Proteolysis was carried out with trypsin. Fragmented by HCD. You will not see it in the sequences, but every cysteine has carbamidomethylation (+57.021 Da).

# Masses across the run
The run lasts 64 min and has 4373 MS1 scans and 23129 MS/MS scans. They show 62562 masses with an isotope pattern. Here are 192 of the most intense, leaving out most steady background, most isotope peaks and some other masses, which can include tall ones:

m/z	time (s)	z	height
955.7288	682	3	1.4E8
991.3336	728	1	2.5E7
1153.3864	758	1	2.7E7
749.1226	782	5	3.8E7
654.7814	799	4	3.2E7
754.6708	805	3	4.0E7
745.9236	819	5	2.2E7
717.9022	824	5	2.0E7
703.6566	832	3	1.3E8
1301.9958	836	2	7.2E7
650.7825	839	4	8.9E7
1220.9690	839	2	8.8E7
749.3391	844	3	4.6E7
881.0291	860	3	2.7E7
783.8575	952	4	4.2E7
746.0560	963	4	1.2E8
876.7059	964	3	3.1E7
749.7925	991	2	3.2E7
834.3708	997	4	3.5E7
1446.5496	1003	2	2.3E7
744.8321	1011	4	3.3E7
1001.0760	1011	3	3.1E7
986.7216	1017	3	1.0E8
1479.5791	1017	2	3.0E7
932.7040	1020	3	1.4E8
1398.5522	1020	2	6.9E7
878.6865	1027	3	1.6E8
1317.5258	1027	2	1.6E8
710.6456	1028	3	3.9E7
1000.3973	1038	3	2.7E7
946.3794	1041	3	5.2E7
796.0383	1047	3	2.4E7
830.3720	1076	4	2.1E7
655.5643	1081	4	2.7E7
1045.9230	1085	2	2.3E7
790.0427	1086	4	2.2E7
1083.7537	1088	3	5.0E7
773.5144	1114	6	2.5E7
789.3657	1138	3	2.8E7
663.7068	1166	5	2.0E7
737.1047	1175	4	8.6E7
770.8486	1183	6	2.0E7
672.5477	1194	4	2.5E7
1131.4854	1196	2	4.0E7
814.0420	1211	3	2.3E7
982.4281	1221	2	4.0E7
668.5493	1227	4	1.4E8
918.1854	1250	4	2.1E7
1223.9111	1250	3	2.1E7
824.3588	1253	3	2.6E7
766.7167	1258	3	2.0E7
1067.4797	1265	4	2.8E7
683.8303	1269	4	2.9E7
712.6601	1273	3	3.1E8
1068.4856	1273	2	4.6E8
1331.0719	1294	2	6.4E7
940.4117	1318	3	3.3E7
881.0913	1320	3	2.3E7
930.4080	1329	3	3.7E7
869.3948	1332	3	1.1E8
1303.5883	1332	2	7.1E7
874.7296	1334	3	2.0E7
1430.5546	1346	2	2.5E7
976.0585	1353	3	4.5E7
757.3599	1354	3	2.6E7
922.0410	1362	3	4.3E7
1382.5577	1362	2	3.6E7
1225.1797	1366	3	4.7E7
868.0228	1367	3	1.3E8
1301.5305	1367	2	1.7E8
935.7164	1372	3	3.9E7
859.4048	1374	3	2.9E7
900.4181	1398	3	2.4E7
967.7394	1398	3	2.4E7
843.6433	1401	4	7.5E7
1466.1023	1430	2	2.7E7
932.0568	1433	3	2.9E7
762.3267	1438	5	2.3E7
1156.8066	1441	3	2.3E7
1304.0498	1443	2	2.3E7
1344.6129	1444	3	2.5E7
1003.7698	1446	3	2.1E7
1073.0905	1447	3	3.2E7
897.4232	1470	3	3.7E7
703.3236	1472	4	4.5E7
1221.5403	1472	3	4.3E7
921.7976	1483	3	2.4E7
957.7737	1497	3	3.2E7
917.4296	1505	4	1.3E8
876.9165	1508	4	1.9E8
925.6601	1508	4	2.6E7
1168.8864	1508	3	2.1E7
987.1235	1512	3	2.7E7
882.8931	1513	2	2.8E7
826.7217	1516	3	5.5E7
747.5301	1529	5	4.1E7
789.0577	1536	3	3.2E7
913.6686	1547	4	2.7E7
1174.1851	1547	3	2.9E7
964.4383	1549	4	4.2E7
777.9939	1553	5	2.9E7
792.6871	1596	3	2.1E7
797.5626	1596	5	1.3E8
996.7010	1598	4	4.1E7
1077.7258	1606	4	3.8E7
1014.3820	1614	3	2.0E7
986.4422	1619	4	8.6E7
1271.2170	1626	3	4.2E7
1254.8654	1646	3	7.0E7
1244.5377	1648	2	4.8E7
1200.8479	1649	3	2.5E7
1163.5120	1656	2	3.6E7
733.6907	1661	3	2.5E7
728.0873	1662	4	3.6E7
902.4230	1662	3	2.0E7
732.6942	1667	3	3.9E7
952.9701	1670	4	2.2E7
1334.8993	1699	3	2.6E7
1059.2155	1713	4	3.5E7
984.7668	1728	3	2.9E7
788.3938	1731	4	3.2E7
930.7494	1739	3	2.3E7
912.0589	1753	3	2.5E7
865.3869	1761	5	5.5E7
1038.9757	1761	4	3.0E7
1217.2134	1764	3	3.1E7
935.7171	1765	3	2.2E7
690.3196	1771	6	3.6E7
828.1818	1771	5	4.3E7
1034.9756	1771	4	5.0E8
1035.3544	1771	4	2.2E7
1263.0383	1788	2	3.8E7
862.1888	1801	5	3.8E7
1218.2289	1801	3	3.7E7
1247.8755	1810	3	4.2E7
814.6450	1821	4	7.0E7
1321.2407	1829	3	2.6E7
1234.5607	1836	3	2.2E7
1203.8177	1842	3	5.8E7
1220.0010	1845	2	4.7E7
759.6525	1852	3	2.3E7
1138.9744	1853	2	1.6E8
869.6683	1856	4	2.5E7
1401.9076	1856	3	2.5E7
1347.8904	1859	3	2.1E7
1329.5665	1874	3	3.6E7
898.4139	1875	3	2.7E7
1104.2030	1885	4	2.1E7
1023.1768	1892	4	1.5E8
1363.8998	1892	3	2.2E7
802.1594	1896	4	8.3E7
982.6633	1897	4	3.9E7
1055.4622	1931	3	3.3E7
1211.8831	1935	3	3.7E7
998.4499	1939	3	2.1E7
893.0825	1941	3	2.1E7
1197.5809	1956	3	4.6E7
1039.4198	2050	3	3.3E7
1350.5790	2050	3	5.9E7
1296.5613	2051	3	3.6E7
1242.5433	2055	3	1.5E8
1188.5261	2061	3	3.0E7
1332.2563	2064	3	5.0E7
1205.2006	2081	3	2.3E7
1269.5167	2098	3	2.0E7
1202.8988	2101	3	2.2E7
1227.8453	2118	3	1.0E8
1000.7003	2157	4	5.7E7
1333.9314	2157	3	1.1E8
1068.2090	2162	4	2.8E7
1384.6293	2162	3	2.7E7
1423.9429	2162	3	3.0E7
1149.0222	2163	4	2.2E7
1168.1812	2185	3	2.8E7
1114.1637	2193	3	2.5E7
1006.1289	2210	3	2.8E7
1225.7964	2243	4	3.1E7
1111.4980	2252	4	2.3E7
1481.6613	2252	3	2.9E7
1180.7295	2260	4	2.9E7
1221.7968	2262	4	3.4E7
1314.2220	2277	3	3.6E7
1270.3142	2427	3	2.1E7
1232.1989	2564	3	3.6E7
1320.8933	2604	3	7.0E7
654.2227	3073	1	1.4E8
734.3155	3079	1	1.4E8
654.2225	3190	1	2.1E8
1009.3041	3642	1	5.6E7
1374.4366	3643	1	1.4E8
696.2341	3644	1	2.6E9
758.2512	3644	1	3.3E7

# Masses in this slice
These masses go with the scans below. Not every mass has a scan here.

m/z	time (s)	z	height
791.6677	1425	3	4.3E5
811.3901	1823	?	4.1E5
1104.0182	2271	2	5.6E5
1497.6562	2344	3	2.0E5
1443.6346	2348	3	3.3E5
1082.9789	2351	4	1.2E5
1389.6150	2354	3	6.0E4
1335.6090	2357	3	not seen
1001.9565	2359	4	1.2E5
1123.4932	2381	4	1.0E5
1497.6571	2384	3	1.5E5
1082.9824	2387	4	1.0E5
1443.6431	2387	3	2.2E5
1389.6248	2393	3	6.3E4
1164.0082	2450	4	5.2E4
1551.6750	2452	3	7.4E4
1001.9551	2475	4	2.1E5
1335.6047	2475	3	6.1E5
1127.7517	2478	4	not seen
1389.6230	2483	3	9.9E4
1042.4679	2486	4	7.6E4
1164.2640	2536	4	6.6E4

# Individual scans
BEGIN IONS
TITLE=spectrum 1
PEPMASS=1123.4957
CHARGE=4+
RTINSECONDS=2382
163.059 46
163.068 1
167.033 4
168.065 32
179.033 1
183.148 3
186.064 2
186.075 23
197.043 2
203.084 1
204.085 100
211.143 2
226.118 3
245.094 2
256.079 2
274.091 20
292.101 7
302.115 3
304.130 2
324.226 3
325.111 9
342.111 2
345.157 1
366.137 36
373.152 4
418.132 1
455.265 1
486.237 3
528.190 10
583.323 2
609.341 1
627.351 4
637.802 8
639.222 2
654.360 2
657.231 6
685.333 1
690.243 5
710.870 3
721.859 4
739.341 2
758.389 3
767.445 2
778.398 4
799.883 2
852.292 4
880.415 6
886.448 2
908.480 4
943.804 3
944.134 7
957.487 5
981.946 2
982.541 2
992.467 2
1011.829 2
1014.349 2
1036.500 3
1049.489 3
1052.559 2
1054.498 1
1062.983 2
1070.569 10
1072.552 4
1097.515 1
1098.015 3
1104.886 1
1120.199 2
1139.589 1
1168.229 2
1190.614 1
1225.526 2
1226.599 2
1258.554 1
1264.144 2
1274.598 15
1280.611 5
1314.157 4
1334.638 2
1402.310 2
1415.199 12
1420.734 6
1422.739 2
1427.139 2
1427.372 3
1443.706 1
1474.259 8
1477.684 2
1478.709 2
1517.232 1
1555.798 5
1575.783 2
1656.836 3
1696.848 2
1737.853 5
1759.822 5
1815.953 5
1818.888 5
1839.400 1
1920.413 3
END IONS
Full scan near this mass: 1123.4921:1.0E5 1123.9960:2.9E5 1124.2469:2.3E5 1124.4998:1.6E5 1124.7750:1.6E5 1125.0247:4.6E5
Likeliest peptide: MATPLLMQALPM(ox)GALPQGPMQNATK plus an N-glycan near 1865 Da; its composition is open
Reliability: strong
Runners-up: n/a
Annotation: 168.065 [HexNAc-2H2O], 183.148 [internal PL-CO], 186.075 [HexNAc-H2O], 203.084 [b2], 204.085 [HexNAc], 211.143 [internal PL], 226.118 [internal PQ], 245.094 [internal PM(ox)], 302.115 [internal PM(ox)G], 304.130 [b3], 324.226 [internal PLL], 366.137 [HexHexNAc], 373.152 [internal PM(ox)GA], 455.265 [internal PLLM], 486.237 [internal PM(ox)GAL], 528.190 [Hex2HexNAc], 583.323 [internal PLLMQ], 609.341 [b6-H2O], 627.351 [b6], 654.360 [internal PLLMQA], 758.389 [b7], 880.415 [Y5++++], 886.448 [b8], 943.804 [Y1+++], 944.134 [Y1+++ M+1], 957.487 [b9], 1052.559 [b10-H2O], 1054.498 [y10-NH3], 1070.569 [b10], 1415.199 [Y1++], 1555.798 [b15], 1759.822 [Y5++]

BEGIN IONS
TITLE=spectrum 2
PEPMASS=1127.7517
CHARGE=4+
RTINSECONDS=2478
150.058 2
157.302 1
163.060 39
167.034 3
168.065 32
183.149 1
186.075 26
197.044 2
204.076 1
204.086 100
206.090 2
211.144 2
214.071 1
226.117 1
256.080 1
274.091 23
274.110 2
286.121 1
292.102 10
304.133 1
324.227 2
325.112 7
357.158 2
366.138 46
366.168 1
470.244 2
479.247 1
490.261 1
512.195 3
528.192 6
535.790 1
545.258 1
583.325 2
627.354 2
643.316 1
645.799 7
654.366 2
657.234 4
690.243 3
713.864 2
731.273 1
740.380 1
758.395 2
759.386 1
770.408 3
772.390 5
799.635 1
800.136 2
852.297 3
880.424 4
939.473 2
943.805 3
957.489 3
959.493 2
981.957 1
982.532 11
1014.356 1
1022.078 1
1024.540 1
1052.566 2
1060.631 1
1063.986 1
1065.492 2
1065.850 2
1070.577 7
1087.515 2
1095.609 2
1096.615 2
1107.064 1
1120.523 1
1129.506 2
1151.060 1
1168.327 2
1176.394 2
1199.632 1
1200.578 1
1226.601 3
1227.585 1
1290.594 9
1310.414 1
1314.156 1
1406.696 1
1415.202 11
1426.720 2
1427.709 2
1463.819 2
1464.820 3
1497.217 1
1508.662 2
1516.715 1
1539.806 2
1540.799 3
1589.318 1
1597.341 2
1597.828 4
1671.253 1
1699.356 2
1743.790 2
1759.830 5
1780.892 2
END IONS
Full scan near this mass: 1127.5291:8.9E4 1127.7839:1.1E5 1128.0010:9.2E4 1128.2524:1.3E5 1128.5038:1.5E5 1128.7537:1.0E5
Likeliest peptide: MATPLLMQALPMGALPQGPM(ox)QNATK plus an N-glycan near 1882 Da; its composition is open
Reliability: strong
Runners-up: n/a
Annotation: 168.065 [HexNAc-2H2O], 183.149 [internal PL-CO], 186.075 [HexNAc-H2O], 204.086 [HexNAc], 211.144 [internal PL], 226.117 [internal PQ], 274.091 [NeuAc-H2O], 286.121 [b3-H2O], 292.102 [NeuAc], 304.133 [b3], 324.227 [internal PLL], 357.158 [internal PMGA], 366.138 [HexHexNAc], 470.244 [internal PMGAL], 512.195 [HexHexNAcFuc], 528.192 [Hex2HexNAc], 583.325 [internal PLLMQ], 627.354 [b6], 654.366 [internal PLLMQA], 657.234 [HexHexNAcNeuAc], 740.380 [b7-H2O], 758.395 [b7], 880.424 [Y5++++], 939.473 [b9-H2O], 943.805 [Y1+++], 957.489 [b9], 1052.566 [b10-H2O], 1070.577 [b10], 1087.515 [y10], 1415.202 [Y1++], 1426.720 [b14], 1539.806 [b15], 1540.799 [b15 M+1], 1759.830 [Y5++]

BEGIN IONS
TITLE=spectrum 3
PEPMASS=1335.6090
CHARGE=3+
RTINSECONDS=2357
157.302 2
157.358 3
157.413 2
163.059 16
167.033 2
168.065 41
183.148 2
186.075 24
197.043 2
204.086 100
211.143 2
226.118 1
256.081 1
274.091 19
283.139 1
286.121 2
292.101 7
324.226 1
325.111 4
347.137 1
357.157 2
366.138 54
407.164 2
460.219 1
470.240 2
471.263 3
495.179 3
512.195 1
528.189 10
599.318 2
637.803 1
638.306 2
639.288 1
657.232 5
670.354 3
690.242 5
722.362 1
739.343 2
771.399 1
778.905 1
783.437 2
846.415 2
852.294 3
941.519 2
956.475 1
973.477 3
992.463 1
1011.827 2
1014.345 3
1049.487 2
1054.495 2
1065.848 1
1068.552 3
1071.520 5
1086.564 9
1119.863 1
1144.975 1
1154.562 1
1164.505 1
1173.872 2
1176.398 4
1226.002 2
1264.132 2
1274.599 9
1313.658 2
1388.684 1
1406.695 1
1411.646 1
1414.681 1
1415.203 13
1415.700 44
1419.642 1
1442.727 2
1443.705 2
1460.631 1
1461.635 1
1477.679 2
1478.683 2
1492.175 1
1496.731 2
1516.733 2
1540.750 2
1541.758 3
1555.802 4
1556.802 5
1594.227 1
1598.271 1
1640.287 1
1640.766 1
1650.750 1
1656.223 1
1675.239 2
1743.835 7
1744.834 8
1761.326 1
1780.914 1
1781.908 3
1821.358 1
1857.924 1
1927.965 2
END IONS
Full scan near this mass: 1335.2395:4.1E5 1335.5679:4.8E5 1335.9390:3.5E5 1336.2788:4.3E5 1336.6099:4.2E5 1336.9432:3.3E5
Likeliest peptide: MATPLLM(ox)QALPMGALPQGPMQNATK carrying about 1378 Da of N-glycan of unsettled composition
Reliability: strong
Runners-up: n/a
Annotation: 168.065 [HexNAc-2H2O], 183.148 [internal PL-CO], 186.075 [HexNAc-H2O], 204.086 [HexNAc], 211.143 [internal PL], 226.118 [internal PQ], 283.139 [internal PQG], 286.121 [b3-H2O], 324.226 [internal PLL], 347.137 [internal M(ox)QA], 357.157 [internal PMQ], 366.138 [HexHexNAc], 460.219 [internal LM(ox)QA], 470.240 [internal PMGAL], 471.263 [internal PLLM(ox)], 528.189 [Hex2HexNAc], 599.318 [internal PLLM(ox)Q], 639.288 [internal PQGPMQ], 670.354 [internal PLLM(ox)QA], 722.362 [y14++], 846.415 [y8], 956.475 [b9-NH3], 973.477 [b9], 1054.495 [y10-NH3], 1068.552 [b10-H2O], 1071.520 [y10], 1086.564 [b10], 1313.658 [Y0++], 1415.203 [Y1++], 1442.727 [b14], 1443.705 [y14], 1516.733 [Y2++], 1540.750 [y15], 1541.758 [y15 M+1], 1555.802 [b15], 1556.802 [b15 M+1], 1780.914 [b17]

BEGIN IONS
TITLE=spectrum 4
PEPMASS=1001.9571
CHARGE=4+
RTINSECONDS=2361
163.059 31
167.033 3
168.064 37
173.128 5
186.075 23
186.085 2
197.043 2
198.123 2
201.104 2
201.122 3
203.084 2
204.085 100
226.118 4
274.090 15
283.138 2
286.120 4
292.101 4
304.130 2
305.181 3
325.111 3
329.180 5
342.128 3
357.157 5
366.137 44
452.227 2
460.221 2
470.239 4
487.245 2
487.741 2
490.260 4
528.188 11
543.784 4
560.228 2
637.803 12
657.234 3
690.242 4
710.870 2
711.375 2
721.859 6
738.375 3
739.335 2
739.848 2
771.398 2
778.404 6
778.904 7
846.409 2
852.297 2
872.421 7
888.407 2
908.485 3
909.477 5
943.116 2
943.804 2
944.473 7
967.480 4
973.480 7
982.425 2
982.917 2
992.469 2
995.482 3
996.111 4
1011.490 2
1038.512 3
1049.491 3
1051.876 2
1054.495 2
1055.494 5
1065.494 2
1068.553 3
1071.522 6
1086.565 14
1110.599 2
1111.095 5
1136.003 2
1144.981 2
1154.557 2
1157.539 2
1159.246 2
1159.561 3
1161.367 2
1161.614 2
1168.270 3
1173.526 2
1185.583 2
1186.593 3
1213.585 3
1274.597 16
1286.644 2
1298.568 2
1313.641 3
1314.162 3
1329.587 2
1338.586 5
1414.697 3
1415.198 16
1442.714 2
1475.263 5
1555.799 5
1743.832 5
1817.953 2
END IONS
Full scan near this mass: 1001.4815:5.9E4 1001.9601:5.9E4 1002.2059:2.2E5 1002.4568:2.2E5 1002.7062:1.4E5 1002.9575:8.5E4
Likeliest peptide: MATPLLM(ox)QALPMGALPQGPMQNATK, glycosylated (about 1378 Da of glycan, composition uncertain)
Reliability: strong
Runners-up: n/a
Annotation: 168.064 [HexNAc-2H2O], 186.075 [HexNAc-H2O], 186.085 [internal QG], 198.123 [internal PQ-CO], 203.084 [b2], 204.085 [HexNAc], 226.118 [internal PQ], 283.138 [internal PQG], 286.120 [b3-H2O], 304.130 [b3], 357.157 [internal PMQ], 366.137 [HexHexNAc], 460.221 [internal LM(ox)QA], 470.239 [internal PMGAL], 487.741 [y9++], 528.188 [Hex2HexNAc], 846.409 [y8], 909.477 [b9-CH4SO], 943.804 [Y1+++], 973.480 [b9], 1011.490 [Y2+++], 1054.495 [y10-NH3], 1068.553 [b10-H2O], 1071.522 [y10], 1086.565 [b10], 1415.198 [Y1++], 1442.714 [b14], 1555.799 [b15]

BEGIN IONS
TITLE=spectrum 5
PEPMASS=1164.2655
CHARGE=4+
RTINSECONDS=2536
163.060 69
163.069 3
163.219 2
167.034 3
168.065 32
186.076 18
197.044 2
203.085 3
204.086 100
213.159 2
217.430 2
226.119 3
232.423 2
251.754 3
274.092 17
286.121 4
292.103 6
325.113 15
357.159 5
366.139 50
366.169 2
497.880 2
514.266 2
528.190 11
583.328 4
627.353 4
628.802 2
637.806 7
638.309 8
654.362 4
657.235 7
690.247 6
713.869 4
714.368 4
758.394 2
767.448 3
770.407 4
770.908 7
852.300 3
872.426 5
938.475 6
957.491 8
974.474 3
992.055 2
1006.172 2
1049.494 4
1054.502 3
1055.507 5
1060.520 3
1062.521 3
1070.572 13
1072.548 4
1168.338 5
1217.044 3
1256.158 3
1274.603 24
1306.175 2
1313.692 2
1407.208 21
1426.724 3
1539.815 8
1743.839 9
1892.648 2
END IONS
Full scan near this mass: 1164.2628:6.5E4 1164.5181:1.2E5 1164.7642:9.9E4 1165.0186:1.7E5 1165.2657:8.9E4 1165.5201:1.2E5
Likeliest peptide: MATPLLMQALPMGALPQGPMQN(HexNAc4Hex4NeuAc2)ATK at M+1
Reliability: strong
Runners-up: n/a
Annotation: 168.065 [HexNAc-2H2O], 186.076 [HexNAc-H2O], 203.085 [b2], 204.086 [HexNAc], 226.119 [internal PQ], 274.092 [NeuAc-H2O], 286.121 [b3-H2O], 292.103 [NeuAc], 357.159 [internal PMQ], 366.139 [HexHexNAc], 514.266 [b5], 528.190 [Hex2HexNAc], 583.328 [internal PLLMQ], 627.353 [b6], 654.362 [internal PLLMQA], 657.235 [HexHexNAcNeuAc], 758.394 [b7], 938.475 [Y1+++], 957.491 [b9], 974.474 [y9], 1006.172 [Y2+++], 1054.502 [y10-NH3], 1055.507 [y10-NH3 M+1], 1070.572 [b10], 1407.208 [Y1++], 1426.724 [b14], 1539.815 [b15]

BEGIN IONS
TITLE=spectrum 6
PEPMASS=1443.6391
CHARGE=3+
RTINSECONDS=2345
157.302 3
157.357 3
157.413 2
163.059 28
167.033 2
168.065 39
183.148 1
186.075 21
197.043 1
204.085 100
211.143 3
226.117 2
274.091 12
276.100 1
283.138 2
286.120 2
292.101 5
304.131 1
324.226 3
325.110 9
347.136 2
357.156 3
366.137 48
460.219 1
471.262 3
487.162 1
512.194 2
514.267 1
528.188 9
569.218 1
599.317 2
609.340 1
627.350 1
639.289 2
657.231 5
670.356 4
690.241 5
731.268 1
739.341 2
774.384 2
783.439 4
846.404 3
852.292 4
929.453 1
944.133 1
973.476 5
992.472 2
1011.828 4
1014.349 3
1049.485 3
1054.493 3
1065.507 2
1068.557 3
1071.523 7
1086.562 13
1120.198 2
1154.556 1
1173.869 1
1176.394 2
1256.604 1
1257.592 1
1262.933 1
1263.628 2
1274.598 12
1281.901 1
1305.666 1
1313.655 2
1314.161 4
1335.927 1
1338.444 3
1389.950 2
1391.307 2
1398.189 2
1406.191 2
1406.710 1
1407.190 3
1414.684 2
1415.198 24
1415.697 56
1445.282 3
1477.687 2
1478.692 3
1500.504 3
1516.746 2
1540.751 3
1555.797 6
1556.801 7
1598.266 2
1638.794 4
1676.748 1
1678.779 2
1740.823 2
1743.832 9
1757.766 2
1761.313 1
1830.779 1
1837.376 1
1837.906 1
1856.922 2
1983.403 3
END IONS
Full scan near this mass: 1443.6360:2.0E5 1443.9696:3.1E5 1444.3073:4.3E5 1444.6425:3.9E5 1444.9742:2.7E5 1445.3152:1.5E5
Likeliest peptide: MATPLLM(ox)QALPMGALPQGPMQNATK with an N-glycan of about 1703 Da, composition not settled
Reliability: strong
Runners-up: n/a
Annotation: 168.065 [HexNAc-2H2O], 183.148 [internal PL-CO], 186.075 [HexNAc-H2O], 204.085 [HexNAc], 211.143 [internal PL], 226.117 [internal PQ], 276.100 [internal M(ox)Q], 283.138 [internal PQG], 286.120 [b3-H2O], 304.131 [b3], 324.226 [internal PLL], 347.136 [internal M(ox)QA], 357.156 [internal PMQ], 366.137 [HexHexNAc], 460.219 [internal LM(ox)QA], 471.262 [internal PLLM(ox)], 514.267 [b5], 528.188 [Hex2HexNAc], 599.317 [internal PLLM(ox)Q], 609.340 [b6-H2O], 627.350 [b6], 639.289 [internal PQGPMQ], 670.356 [internal PLLM(ox)QA], 774.384 [b7], 846.404 [y8], 973.476 [b9], 1054.493 [y10-NH3], 1065.507 [Y3+++], 1068.557 [b10-H2O], 1071.523 [y10], 1086.562 [b10], 1313.655 [Y0++], 1314.161 [Y0++ M+1], 1415.198 [Y1++], 1415.697 [Y1++ M+1], 1516.746 [Y2++], 1540.751 [y15], 1555.797 [b15], 1556.801 [b15 M+1], 1678.779 [Y4++]

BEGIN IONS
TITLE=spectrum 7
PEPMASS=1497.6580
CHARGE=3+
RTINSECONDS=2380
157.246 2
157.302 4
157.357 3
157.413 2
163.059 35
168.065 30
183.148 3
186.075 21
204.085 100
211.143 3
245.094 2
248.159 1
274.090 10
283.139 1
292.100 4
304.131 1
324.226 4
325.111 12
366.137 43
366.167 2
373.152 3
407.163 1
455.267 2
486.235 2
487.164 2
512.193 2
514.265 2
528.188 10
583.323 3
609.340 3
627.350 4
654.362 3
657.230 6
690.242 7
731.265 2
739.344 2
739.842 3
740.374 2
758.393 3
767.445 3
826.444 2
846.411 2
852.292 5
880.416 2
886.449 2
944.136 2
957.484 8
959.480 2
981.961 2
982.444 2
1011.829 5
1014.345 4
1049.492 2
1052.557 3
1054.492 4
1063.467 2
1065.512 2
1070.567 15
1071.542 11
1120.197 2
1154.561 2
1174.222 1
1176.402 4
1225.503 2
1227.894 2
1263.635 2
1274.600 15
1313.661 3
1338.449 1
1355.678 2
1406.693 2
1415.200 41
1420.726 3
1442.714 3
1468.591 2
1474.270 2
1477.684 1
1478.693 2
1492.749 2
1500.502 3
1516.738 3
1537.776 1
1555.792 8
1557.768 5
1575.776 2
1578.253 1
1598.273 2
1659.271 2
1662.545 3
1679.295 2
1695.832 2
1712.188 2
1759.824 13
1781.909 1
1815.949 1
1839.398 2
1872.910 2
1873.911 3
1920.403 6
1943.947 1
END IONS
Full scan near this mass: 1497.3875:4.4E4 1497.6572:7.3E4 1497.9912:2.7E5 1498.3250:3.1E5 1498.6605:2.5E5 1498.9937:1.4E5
Likeliest peptide: MATPLLMQALPM(ox)GALPQGPMQNATK carrying about 1865 Da of N-glycan of unsettled composition
Reliability: strong
Runners-up: n/a
Annotation: 168.065 [HexNAc-2H2O], 183.148 [internal PL-CO], 186.075 [HexNAc-H2O], 204.085 [HexNAc], 211.143 [internal PL], 245.094 [internal PM(ox)], 248.159 [y2], 283.139 [internal PQG], 304.131 [b3], 324.226 [internal PLL], 366.137 [HexHexNAc], 373.152 [internal PM(ox)GA], 455.267 [internal PLLM], 486.235 [internal PM(ox)GAL], 514.265 [b5], 528.188 [Hex2HexNAc], 583.323 [internal PLLMQ], 609.340 [b6-H2O], 627.350 [b6], 654.362 [internal PLLMQA], 740.374 [b7-H2O], 758.393 [b7], 846.411 [y8], 886.449 [b8], 957.484 [b9], 1052.557 [b10-H2O], 1054.492 [y10-NH3], 1065.512 [Y3+++], 1070.567 [b10], 1313.661 [Y0++], 1415.200 [Y1++], 1442.714 [b14], 1492.749 [y15-CH4SO], 1516.738 [Y2++], 1537.776 [b15-H2O], 1555.792 [b15], 1759.824 [Y5++]

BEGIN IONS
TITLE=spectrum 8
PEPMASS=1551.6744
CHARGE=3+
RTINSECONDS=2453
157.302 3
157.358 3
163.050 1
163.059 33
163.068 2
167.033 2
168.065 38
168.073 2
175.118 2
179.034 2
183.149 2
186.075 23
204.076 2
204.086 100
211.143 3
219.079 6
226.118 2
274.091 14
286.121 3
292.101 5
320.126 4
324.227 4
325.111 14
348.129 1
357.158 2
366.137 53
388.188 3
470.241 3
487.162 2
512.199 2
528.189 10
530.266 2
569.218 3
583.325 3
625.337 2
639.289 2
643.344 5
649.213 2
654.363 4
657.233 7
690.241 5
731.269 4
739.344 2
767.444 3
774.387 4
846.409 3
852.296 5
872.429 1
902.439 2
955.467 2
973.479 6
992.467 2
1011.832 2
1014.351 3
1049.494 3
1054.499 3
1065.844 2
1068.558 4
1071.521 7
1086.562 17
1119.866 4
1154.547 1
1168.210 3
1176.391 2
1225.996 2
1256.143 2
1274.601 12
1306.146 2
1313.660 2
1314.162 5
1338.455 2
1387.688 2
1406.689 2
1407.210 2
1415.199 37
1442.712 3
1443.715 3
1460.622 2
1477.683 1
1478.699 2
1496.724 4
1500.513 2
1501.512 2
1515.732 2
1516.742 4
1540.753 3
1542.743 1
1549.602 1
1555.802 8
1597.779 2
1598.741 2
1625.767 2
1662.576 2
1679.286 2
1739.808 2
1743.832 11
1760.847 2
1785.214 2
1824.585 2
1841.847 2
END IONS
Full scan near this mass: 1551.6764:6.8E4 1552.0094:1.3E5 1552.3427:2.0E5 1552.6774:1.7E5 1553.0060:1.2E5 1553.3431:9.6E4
Likeliest peptide: M(ox)ATPLLMQALPMGALPQGPMQNATK, glycosylated (about 2027 Da of glycan, composition uncertain)
Reliability: strong
Runners-up: n/a
Annotation: 168.065 [HexNAc-2H2O], 183.149 [internal PL-CO], 186.075 [HexNAc-H2O], 204.086 [HexNAc], 211.143 [internal PL], 219.079 [b2], 226.118 [internal PQ], 286.121 [internal PMG], 320.126 [b3], 324.227 [internal PLL], 357.158 [internal PMQ], 366.137 [HexHexNAc], 470.241 [internal PMGAL], 528.189 [Hex2HexNAc], 530.266 [b5], 583.325 [internal PLLMQ], 625.337 [b6-H2O], 639.289 [internal PQGPMQ], 643.344 [b6], 654.363 [internal PLLMQA], 774.387 [b7], 846.409 [y8], 902.439 [b8], 955.467 [b9-H2O], 973.479 [b9], 1054.499 [y10-NH3], 1068.558 [b10-H2O], 1071.521 [y10], 1086.562 [b10], 1313.660 [Y0++], 1314.162 [Y0++ M+1], 1415.199 [Y1++], 1442.712 [b14], 1443.715 [y14], 1516.742 [Y2++], 1540.753 [y15], 1555.802 [b15], 1597.779 [Y3++]

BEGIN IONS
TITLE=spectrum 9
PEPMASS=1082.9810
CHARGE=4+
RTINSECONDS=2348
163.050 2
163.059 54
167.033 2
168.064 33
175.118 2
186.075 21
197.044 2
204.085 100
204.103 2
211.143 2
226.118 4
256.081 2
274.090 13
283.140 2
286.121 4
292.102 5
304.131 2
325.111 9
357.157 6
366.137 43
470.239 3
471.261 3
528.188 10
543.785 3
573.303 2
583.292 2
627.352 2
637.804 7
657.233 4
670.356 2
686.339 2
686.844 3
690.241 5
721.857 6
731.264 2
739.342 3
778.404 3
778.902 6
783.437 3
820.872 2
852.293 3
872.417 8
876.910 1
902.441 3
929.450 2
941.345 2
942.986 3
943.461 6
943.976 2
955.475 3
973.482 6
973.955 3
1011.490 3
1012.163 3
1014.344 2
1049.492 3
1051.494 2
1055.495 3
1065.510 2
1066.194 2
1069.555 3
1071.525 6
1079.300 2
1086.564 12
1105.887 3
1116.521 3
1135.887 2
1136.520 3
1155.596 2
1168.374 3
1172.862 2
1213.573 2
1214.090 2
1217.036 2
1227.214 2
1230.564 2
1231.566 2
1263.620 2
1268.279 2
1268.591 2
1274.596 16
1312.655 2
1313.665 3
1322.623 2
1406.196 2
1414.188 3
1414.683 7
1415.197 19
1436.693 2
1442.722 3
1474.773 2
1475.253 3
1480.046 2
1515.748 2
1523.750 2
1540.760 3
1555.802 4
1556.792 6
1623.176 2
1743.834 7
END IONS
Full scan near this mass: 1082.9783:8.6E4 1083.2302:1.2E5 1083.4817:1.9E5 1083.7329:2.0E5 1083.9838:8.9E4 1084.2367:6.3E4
Likeliest peptide: MATPLLM(ox)QALPMGALPQGPMQNATK carrying about 1703 Da of N-glycan of unsettled composition
Reliability: strong
Runners-up: n/a
Annotation: 168.064 [HexNAc-2H2O], 186.075 [HexNAc-H2O], 204.085 [HexNAc], 211.143 [internal PL], 226.118 [internal PQ], 283.140 [internal PQG], 286.121 [b3-H2O], 304.131 [b3], 357.157 [internal PMQ], 366.137 [HexHexNAc], 470.239 [internal PMGAL], 471.261 [internal PLLM(ox)], 528.188 [Hex2HexNAc], 627.352 [b6], 670.356 [internal PLLM(ox)QA], 902.441 [b8], 955.475 [b9-H2O], 973.482 [b9], 1011.490 [Y2+++], 1065.510 [Y3+++], 1071.525 [y10], 1086.564 [b10], 1312.655 [y13], 1313.665 [Y0++], 1415.197 [Y1++], 1442.722 [b14], 1523.750 [y15-NH3], 1540.760 [y15], 1555.802 [b15], 1556.792 [b15 M+1]

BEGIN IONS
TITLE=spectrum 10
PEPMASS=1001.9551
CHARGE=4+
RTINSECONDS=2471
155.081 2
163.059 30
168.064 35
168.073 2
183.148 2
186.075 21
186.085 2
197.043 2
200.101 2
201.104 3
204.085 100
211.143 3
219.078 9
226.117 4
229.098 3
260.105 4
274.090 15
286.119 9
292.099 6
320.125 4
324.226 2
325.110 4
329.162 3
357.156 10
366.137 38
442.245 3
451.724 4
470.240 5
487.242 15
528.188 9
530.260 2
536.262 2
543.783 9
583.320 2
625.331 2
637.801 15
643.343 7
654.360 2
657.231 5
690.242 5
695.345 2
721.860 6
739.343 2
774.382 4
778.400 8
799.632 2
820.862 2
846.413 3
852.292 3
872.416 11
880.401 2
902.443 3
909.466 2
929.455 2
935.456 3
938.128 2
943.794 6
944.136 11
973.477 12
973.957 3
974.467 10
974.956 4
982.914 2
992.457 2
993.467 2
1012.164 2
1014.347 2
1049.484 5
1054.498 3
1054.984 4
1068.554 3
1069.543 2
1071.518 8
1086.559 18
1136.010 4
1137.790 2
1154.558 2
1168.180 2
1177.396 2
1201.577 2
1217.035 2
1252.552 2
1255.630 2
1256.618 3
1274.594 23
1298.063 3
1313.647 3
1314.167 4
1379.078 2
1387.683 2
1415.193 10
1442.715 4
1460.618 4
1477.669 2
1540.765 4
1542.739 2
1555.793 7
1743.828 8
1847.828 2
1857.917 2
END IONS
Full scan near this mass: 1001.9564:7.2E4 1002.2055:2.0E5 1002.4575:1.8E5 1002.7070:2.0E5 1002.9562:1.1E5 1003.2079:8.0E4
Likeliest peptide: M(ox)ATPLLMQALPMGALPQGPMQNATK plus an N-glycan near 1378 Da; its composition is open
Reliability: strong
Runners-up: n/a
Annotation: 155.081 [b2-CH4SO], 168.064 [HexNAc-2H2O], 183.148 [internal PL-CO], 186.075 [HexNAc-H2O], 186.085 [internal QG], 200.101 [internal QA], 201.104 [internal PM-CO], 204.085 [HexNAc], 211.143 [internal PL], 219.078 [b2], 226.117 [internal PQ], 229.098 [internal PM], 260.105 [internal MQ], 286.119 [internal PMG], 320.125 [b3], 324.226 [internal PLL], 357.156 [internal PMQ], 366.137 [HexHexNAc], 470.240 [internal PMGAL], 528.188 [Hex2HexNAc], 530.260 [b5], 536.262 [y10++], 583.320 [internal PLLMQ], 625.331 [b6-H2O], 643.343 [b6], 654.360 [internal PLLMQA], 774.382 [b7], 846.413 [y8], 880.401 [Y5++++], 902.443 [b8], 943.794 [Y1+++], 944.136 [Y1+++ M+1], 973.477 [b9], 974.467 [y9], 1054.498 [y10-NH3], 1068.554 [b10-H2O], 1069.543 [b10-NH3], 1071.518 [y10], 1086.559 [b10], 1255.630 [y12], 1313.647 [Y0++], 1415.193 [Y1++], 1442.715 [b14], 1555.793 [b15]

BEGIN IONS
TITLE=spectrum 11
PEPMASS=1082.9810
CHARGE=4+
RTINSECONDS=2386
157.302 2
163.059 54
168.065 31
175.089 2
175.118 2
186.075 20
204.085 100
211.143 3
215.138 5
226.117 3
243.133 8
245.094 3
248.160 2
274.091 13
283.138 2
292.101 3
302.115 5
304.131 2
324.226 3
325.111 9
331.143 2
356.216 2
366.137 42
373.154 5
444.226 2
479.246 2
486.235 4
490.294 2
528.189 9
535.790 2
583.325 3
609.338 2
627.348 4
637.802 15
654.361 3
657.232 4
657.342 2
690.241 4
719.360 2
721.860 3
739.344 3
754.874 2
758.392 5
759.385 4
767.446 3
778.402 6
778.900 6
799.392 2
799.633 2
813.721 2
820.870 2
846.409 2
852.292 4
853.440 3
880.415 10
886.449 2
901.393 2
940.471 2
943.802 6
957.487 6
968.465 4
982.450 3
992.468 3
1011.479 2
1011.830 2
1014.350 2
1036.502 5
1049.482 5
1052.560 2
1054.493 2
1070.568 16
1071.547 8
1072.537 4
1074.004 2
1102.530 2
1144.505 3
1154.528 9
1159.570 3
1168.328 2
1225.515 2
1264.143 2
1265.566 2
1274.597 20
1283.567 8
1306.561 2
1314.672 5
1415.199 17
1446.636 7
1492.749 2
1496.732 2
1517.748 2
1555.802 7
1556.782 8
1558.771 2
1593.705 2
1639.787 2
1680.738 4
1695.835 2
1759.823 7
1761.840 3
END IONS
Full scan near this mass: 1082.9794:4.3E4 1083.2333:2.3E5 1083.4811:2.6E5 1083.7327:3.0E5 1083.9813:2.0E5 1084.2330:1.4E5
Likeliest peptide: MATPLLMQALPM(ox)GALPQGPMQNATK, glycosylated (about 1703 Da of glycan, composition uncertain)
Reliability: strong
Runners-up: n/a
Annotation: 168.065 [HexNAc-2H2O], 175.089 [a2], 186.075 [HexNAc-H2O], 204.085 [HexNAc], 211.143 [internal PL], 226.117 [internal PQ], 245.094 [internal PM(ox)], 248.160 [y2], 283.138 [internal PQG], 302.115 [internal PM(ox)G], 304.131 [b3], 324.226 [internal PLL], 331.143 [internal MQA], 366.137 [HexHexNAc], 373.154 [internal PM(ox)GA], 444.226 [internal LMQA], 486.235 [internal PM(ox)GAL], 528.189 [Hex2HexNAc], 583.325 [internal PLLMQ], 609.338 [b6-H2O], 627.348 [b6], 654.361 [internal PLLMQA], 657.342 [Y0++++], 758.392 [b7], 799.392 [Y3++++], 846.409 [y8], 880.415 [Y5++++], 886.449 [b8], 940.471 [b9-NH3], 943.802 [Y1+++], 957.487 [b9], 1052.560 [b10-H2O], 1054.493 [y10-NH3], 1070.568 [b10], 1314.672 [b12], 1415.199 [Y1++], 1492.749 [y15-CH4SO], 1555.802 [b15], 1759.823 [Y5++]

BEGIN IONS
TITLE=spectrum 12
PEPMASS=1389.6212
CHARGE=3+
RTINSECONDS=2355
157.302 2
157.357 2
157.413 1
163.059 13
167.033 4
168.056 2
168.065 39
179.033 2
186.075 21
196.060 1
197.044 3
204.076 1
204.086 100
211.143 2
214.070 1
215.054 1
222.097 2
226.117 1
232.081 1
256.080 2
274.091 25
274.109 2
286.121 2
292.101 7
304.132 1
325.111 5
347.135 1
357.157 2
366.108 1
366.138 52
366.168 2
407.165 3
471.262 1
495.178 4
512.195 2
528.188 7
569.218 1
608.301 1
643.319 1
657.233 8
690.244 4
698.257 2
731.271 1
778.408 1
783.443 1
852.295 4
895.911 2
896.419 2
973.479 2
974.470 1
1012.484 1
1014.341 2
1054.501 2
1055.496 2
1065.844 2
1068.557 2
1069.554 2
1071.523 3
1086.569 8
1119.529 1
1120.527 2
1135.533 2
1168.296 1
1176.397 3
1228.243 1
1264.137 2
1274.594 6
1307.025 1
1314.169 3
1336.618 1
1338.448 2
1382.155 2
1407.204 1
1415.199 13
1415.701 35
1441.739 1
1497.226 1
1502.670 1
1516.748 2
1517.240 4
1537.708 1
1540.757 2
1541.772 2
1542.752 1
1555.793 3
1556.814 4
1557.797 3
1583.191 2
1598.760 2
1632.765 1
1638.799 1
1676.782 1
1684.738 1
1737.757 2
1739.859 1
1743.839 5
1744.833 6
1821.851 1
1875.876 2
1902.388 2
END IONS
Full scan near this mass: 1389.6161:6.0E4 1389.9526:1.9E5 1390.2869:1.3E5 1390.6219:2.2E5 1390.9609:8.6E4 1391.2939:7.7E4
Likeliest peptide: MATPLLM(ox)QALPMGALPQGPMQNATK with an N-glycan of about 1541 Da, composition not settled
Reliability: strong
Runners-up: n/a
Annotation: 168.065 [HexNAc-2H2O], 186.075 [HexNAc-H2O], 204.086 [HexNAc], 211.143 [internal PL], 226.117 [internal PQ], 286.121 [b3-H2O], 304.132 [b3], 347.135 [internal M(ox)QA], 357.157 [internal PMQ], 366.138 [HexHexNAc], 471.262 [internal PLLM(ox)], 528.188 [Hex2HexNAc], 973.479 [b9], 974.470 [y9], 1054.501 [y10-NH3], 1055.496 [y10-NH3 M+1], 1068.557 [b10-H2O], 1069.554 [b10-H2O M+1], 1071.523 [y10], 1086.569 [b10], 1119.529 [Y4+++], 1415.199 [Y1++], 1415.701 [Y1++ M+1], 1516.748 [Y2++], 1517.240 [Y2++ M+1], 1540.757 [y15], 1541.772 [y15 M+1], 1555.793 [b15]

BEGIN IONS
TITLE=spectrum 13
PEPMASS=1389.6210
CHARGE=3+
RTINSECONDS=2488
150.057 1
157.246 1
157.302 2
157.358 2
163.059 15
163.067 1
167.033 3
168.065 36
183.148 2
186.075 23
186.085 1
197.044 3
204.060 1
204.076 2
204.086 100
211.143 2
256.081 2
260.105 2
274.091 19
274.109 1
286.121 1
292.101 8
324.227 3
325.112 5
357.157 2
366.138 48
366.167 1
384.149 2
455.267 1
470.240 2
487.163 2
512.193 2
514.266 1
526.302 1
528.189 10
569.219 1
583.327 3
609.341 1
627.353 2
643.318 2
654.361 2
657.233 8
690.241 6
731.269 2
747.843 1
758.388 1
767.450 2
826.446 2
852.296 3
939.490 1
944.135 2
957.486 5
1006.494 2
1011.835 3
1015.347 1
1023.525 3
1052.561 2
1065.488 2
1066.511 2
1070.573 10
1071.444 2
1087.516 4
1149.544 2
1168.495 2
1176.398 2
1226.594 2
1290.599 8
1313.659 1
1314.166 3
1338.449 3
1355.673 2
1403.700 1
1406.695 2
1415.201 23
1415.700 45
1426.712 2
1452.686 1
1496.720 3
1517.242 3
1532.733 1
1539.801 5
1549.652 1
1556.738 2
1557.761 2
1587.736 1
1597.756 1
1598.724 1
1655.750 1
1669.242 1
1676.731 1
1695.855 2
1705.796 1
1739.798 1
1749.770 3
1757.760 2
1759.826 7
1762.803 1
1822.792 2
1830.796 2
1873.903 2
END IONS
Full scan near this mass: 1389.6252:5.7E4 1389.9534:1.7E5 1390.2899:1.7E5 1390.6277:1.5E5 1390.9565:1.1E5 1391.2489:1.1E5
Likeliest peptide: MATPLLMQALPMGALPQGPM(ox)QNATK plus an N-glycan near 1541 Da; its composition is open
Reliability: strong
Runners-up: n/a
Annotation: 168.065 [HexNAc-2H2O], 183.148 [internal PL-CO], 186.075 [HexNAc-H2O], 186.085 [internal QG], 204.086 [HexNAc], 211.143 [internal PL], 260.105 [internal MQ], 286.121 [b3-H2O], 324.227 [internal PLL], 357.157 [internal PMGA], 366.138 [HexHexNAc], 455.267 [internal PLLM], 470.240 [internal PMGAL], 514.266 [b5], 528.189 [Hex2HexNAc], 583.327 [internal PLLMQ], 609.341 [b6-H2O], 627.353 [b6], 654.361 [internal PLLMQA], 758.388 [b7], 939.490 [b9-H2O], 957.486 [b9], 1052.561 [b10-H2O], 1070.573 [b10], 1087.516 [y10], 1313.659 [Y0++], 1314.166 [Y0++ M+1], 1355.673 [b13], 1415.201 [Y1++], 1415.700 [Y1++ M+1], 1426.712 [b14], 1539.801 [b15], 1556.738 [y15], 1597.756 [Y3++], 1759.826 [Y5++]

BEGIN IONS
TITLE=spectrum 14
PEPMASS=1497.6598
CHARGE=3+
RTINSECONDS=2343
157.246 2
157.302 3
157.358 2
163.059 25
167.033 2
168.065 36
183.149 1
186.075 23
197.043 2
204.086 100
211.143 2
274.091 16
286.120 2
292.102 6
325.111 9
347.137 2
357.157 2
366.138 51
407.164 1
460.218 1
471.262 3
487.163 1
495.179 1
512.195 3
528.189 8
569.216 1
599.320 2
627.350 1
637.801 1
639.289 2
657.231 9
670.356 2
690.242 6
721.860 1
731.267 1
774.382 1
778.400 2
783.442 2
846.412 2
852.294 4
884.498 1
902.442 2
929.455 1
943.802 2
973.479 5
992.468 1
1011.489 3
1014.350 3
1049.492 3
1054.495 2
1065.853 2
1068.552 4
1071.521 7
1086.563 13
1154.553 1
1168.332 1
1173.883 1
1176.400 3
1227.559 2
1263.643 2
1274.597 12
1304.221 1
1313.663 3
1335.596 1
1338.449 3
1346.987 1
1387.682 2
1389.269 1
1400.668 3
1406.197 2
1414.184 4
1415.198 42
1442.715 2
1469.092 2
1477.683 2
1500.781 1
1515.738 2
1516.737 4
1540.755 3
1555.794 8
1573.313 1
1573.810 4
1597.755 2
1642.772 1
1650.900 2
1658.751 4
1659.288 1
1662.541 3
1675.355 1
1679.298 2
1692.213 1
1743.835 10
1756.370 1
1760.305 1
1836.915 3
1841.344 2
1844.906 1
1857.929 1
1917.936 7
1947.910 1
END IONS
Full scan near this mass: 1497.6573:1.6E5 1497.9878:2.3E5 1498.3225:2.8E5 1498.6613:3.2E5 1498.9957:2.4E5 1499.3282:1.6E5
Likeliest peptide: MATPLLM(ox)QALPMGALPQGPMQNATK plus an N-glycan near 1865 Da; its composition is open
Reliability: strong
Runners-up: n/a
Annotation: 168.065 [HexNAc-2H2O], 183.149 [internal PL-CO], 186.075 [HexNAc-H2O], 204.086 [HexNAc], 211.143 [internal PL], 286.120 [b3-H2O], 347.137 [internal M(ox)QA], 357.157 [internal PMQ], 366.138 [HexHexNAc], 460.218 [internal LM(ox)QA], 471.262 [internal PLLM(ox)], 528.189 [Hex2HexNAc], 599.320 [internal PLLM(ox)Q], 627.350 [b6], 639.289 [internal PQGPMQ], 670.356 [internal PLLM(ox)QA], 774.382 [b7], 846.412 [y8], 902.442 [b8], 943.802 [Y1+++], 973.479 [b9], 1011.489 [Y2+++], 1054.495 [y10-NH3], 1068.552 [b10-H2O], 1071.521 [y10], 1086.563 [b10], 1313.663 [Y0++], 1415.198 [Y1++], 1442.715 [b14], 1516.737 [Y2++], 1540.755 [y15], 1555.794 [b15], 1597.755 [Y3++]

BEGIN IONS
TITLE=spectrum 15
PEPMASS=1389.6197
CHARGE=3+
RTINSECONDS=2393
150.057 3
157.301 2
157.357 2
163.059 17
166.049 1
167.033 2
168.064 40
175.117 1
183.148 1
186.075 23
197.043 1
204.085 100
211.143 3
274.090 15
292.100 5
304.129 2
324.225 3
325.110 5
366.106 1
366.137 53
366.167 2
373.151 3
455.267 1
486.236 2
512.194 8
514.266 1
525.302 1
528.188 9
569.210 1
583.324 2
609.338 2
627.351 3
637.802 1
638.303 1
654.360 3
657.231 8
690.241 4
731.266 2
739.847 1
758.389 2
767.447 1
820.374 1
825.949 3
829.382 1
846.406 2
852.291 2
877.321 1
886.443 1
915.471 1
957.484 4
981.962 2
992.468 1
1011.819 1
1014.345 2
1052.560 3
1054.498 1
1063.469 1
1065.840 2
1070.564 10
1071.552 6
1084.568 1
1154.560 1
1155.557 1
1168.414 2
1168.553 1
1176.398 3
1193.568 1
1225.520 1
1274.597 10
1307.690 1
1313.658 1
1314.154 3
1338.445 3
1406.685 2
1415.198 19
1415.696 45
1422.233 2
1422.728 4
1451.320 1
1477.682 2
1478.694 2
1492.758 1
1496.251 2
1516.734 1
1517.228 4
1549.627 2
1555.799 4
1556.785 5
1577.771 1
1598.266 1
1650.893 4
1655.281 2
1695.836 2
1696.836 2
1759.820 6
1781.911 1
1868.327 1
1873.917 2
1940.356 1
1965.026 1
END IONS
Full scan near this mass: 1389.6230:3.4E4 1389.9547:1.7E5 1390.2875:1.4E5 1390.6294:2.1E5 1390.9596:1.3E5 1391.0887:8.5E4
Likeliest peptide: MATPLLMQALPM(ox)GALPQGPMQNATK carrying about 1541 Da of N-glycan of unsettled composition
Reliability: strong
Runners-up: n/a
Annotation: 168.064 [HexNAc-2H2O], 183.148 [internal PL-CO], 186.075 [HexNAc-H2O], 204.085 [HexNAc], 211.143 [internal PL], 304.129 [b3], 324.225 [internal PLL], 366.137 [HexHexNAc], 373.151 [internal PM(ox)GA], 455.267 [internal PLLM], 486.236 [internal PM(ox)GAL], 514.266 [b5], 528.188 [Hex2HexNAc], 583.324 [internal PLLMQ], 609.338 [b6-H2O], 627.351 [b6], 654.360 [internal PLLMQA], 758.389 [b7], 829.382 [y8-NH3], 846.406 [y8], 886.443 [b8], 957.484 [b9], 1052.560 [b10-H2O], 1054.498 [y10-NH3], 1070.564 [b10], 1313.658 [Y0++], 1314.154 [Y0++ M+1], 1415.198 [Y1++], 1415.696 [Y1++ M+1], 1516.734 [Y2++], 1517.228 [Y2++ M+1], 1555.799 [b15], 1759.820 [Y5++]

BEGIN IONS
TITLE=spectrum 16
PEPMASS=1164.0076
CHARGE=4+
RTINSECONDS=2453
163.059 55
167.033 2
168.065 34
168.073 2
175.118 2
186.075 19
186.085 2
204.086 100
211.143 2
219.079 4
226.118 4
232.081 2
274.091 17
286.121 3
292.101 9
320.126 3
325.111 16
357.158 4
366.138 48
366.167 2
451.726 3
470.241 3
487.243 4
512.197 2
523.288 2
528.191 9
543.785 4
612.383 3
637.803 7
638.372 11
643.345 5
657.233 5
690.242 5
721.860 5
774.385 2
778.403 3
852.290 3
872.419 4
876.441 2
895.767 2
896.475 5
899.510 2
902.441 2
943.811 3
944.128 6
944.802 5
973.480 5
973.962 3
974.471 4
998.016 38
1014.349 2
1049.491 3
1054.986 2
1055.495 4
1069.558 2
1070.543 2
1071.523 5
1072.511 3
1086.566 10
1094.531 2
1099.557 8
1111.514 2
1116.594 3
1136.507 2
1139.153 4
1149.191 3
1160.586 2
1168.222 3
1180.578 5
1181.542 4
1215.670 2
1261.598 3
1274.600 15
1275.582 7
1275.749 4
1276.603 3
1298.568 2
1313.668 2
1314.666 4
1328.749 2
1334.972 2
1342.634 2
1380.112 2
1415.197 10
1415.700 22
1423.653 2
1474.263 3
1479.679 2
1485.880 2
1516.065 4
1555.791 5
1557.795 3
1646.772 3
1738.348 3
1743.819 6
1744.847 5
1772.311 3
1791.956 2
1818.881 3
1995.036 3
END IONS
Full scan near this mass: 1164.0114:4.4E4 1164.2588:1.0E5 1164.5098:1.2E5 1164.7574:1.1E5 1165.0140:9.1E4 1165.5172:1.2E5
Likeliest peptide: M(ox)ATPLLMQALPMGALPQGPMQNATK plus an N-glycan near 2027 Da; its composition is open
Reliability: strong
Runners-up: n/a
Annotation: 168.065 [HexNAc-2H2O], 186.075 [HexNAc-H2O], 204.086 [HexNAc], 219.079 [b2], 286.121 [internal PMG], 320.126 [b3], 357.158 [internal PMQ], 366.138 [HexHexNAc], 470.241 [internal PMGAL], 528.191 [Hex2HexNAc], 643.345 [b6], 774.385 [b7], 902.441 [b8], 943.811 [Y1+++], 973.480 [b9], 974.471 [y9], 1071.523 [y10], 1086.566 [b10], 1313.668 [Y0++], 1314.666 [b12], 1415.197 [Y1++], 1415.700 [Y1++ M+1], 1555.791 [b15]

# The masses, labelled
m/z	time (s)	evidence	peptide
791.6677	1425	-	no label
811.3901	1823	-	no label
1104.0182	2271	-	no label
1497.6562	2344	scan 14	MATPLLM(ox)QALPMGALPQGPMQNATK plus an N-glycan near 1865 Da; its composition is open
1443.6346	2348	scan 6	MATPLLM(ox)QALPMGALPQGPMQNATK carrying about 1703 Da of N-glycan of unsettled composition
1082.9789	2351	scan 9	MATPLLM(ox)QALPMGALPQGPMQNATK, glycosylated (about 1703 Da of glycan, composition uncertain)
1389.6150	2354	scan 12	MATPLLM(ox)QALPMGALPQGPMQNATK plus an N-glycan near 1541 Da; its composition is open
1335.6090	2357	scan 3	MATPLLM(ox)QALPMGALPQGPMQNATK plus an N-glycan near 1378 Da; its composition is open
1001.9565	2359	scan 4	MATPLLM(ox)QALPMGALPQGPMQNATK carrying about 1378 Da of N-glycan of unsettled composition
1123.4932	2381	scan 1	MATPLLMQALPM(ox)GALPQGPMQNATK with an N-glycan of about 1865 Da, composition not settled
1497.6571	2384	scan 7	MATPLLMQALPM(ox)GALPQGPMQNATK, glycosylated (about 1865 Da of glycan, composition uncertain)
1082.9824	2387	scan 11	MATPLLMQALPM(ox)GALPQGPMQNATK, glycosylated (about 1703 Da of glycan, composition uncertain)
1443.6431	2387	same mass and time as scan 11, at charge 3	MATPLLMQALPM(ox)GALPQGPMQNATK with an N-glycan of about 1703 Da, composition not settled
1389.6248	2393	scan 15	MATPLLMQALPM(ox)GALPQGPMQNATK with an N-glycan of about 1541 Da, composition not settled
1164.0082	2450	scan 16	M(ox)ATPLLMQALPMGALPQGPMQNATK plus an N-glycan near 2027 Da; its composition is open
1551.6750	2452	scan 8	M(ox)ATPLLMQALPMGALPQGPMQNATK plus an N-glycan near 2027 Da; its composition is open
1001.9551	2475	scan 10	M(ox)ATPLLMQALPMGALPQGPMQNATK carrying about 1378 Da of N-glycan of unsettled composition
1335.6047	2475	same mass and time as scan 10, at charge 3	M(ox)ATPLLMQALPMGALPQGPMQNATK, glycosylated (about 1378 Da of glycan, composition uncertain)
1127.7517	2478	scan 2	MATPLLMQALPMGALPQGPM(ox)QNATK plus an N-glycan near 1882 Da; its composition is open
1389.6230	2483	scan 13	MATPLLMQALPMGALPQGPM(ox)QNATK, glycosylated (about 1541 Da of glycan, composition uncertain)
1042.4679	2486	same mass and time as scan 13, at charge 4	MATPLLMQALPMGALPQGPM(ox)QNATK plus an N-glycan near 1541 Da; its composition is open
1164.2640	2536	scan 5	MATPLLMQALPMGALPQGPMQN(HexNAc4Hex4NeuAc2)ATK at M+1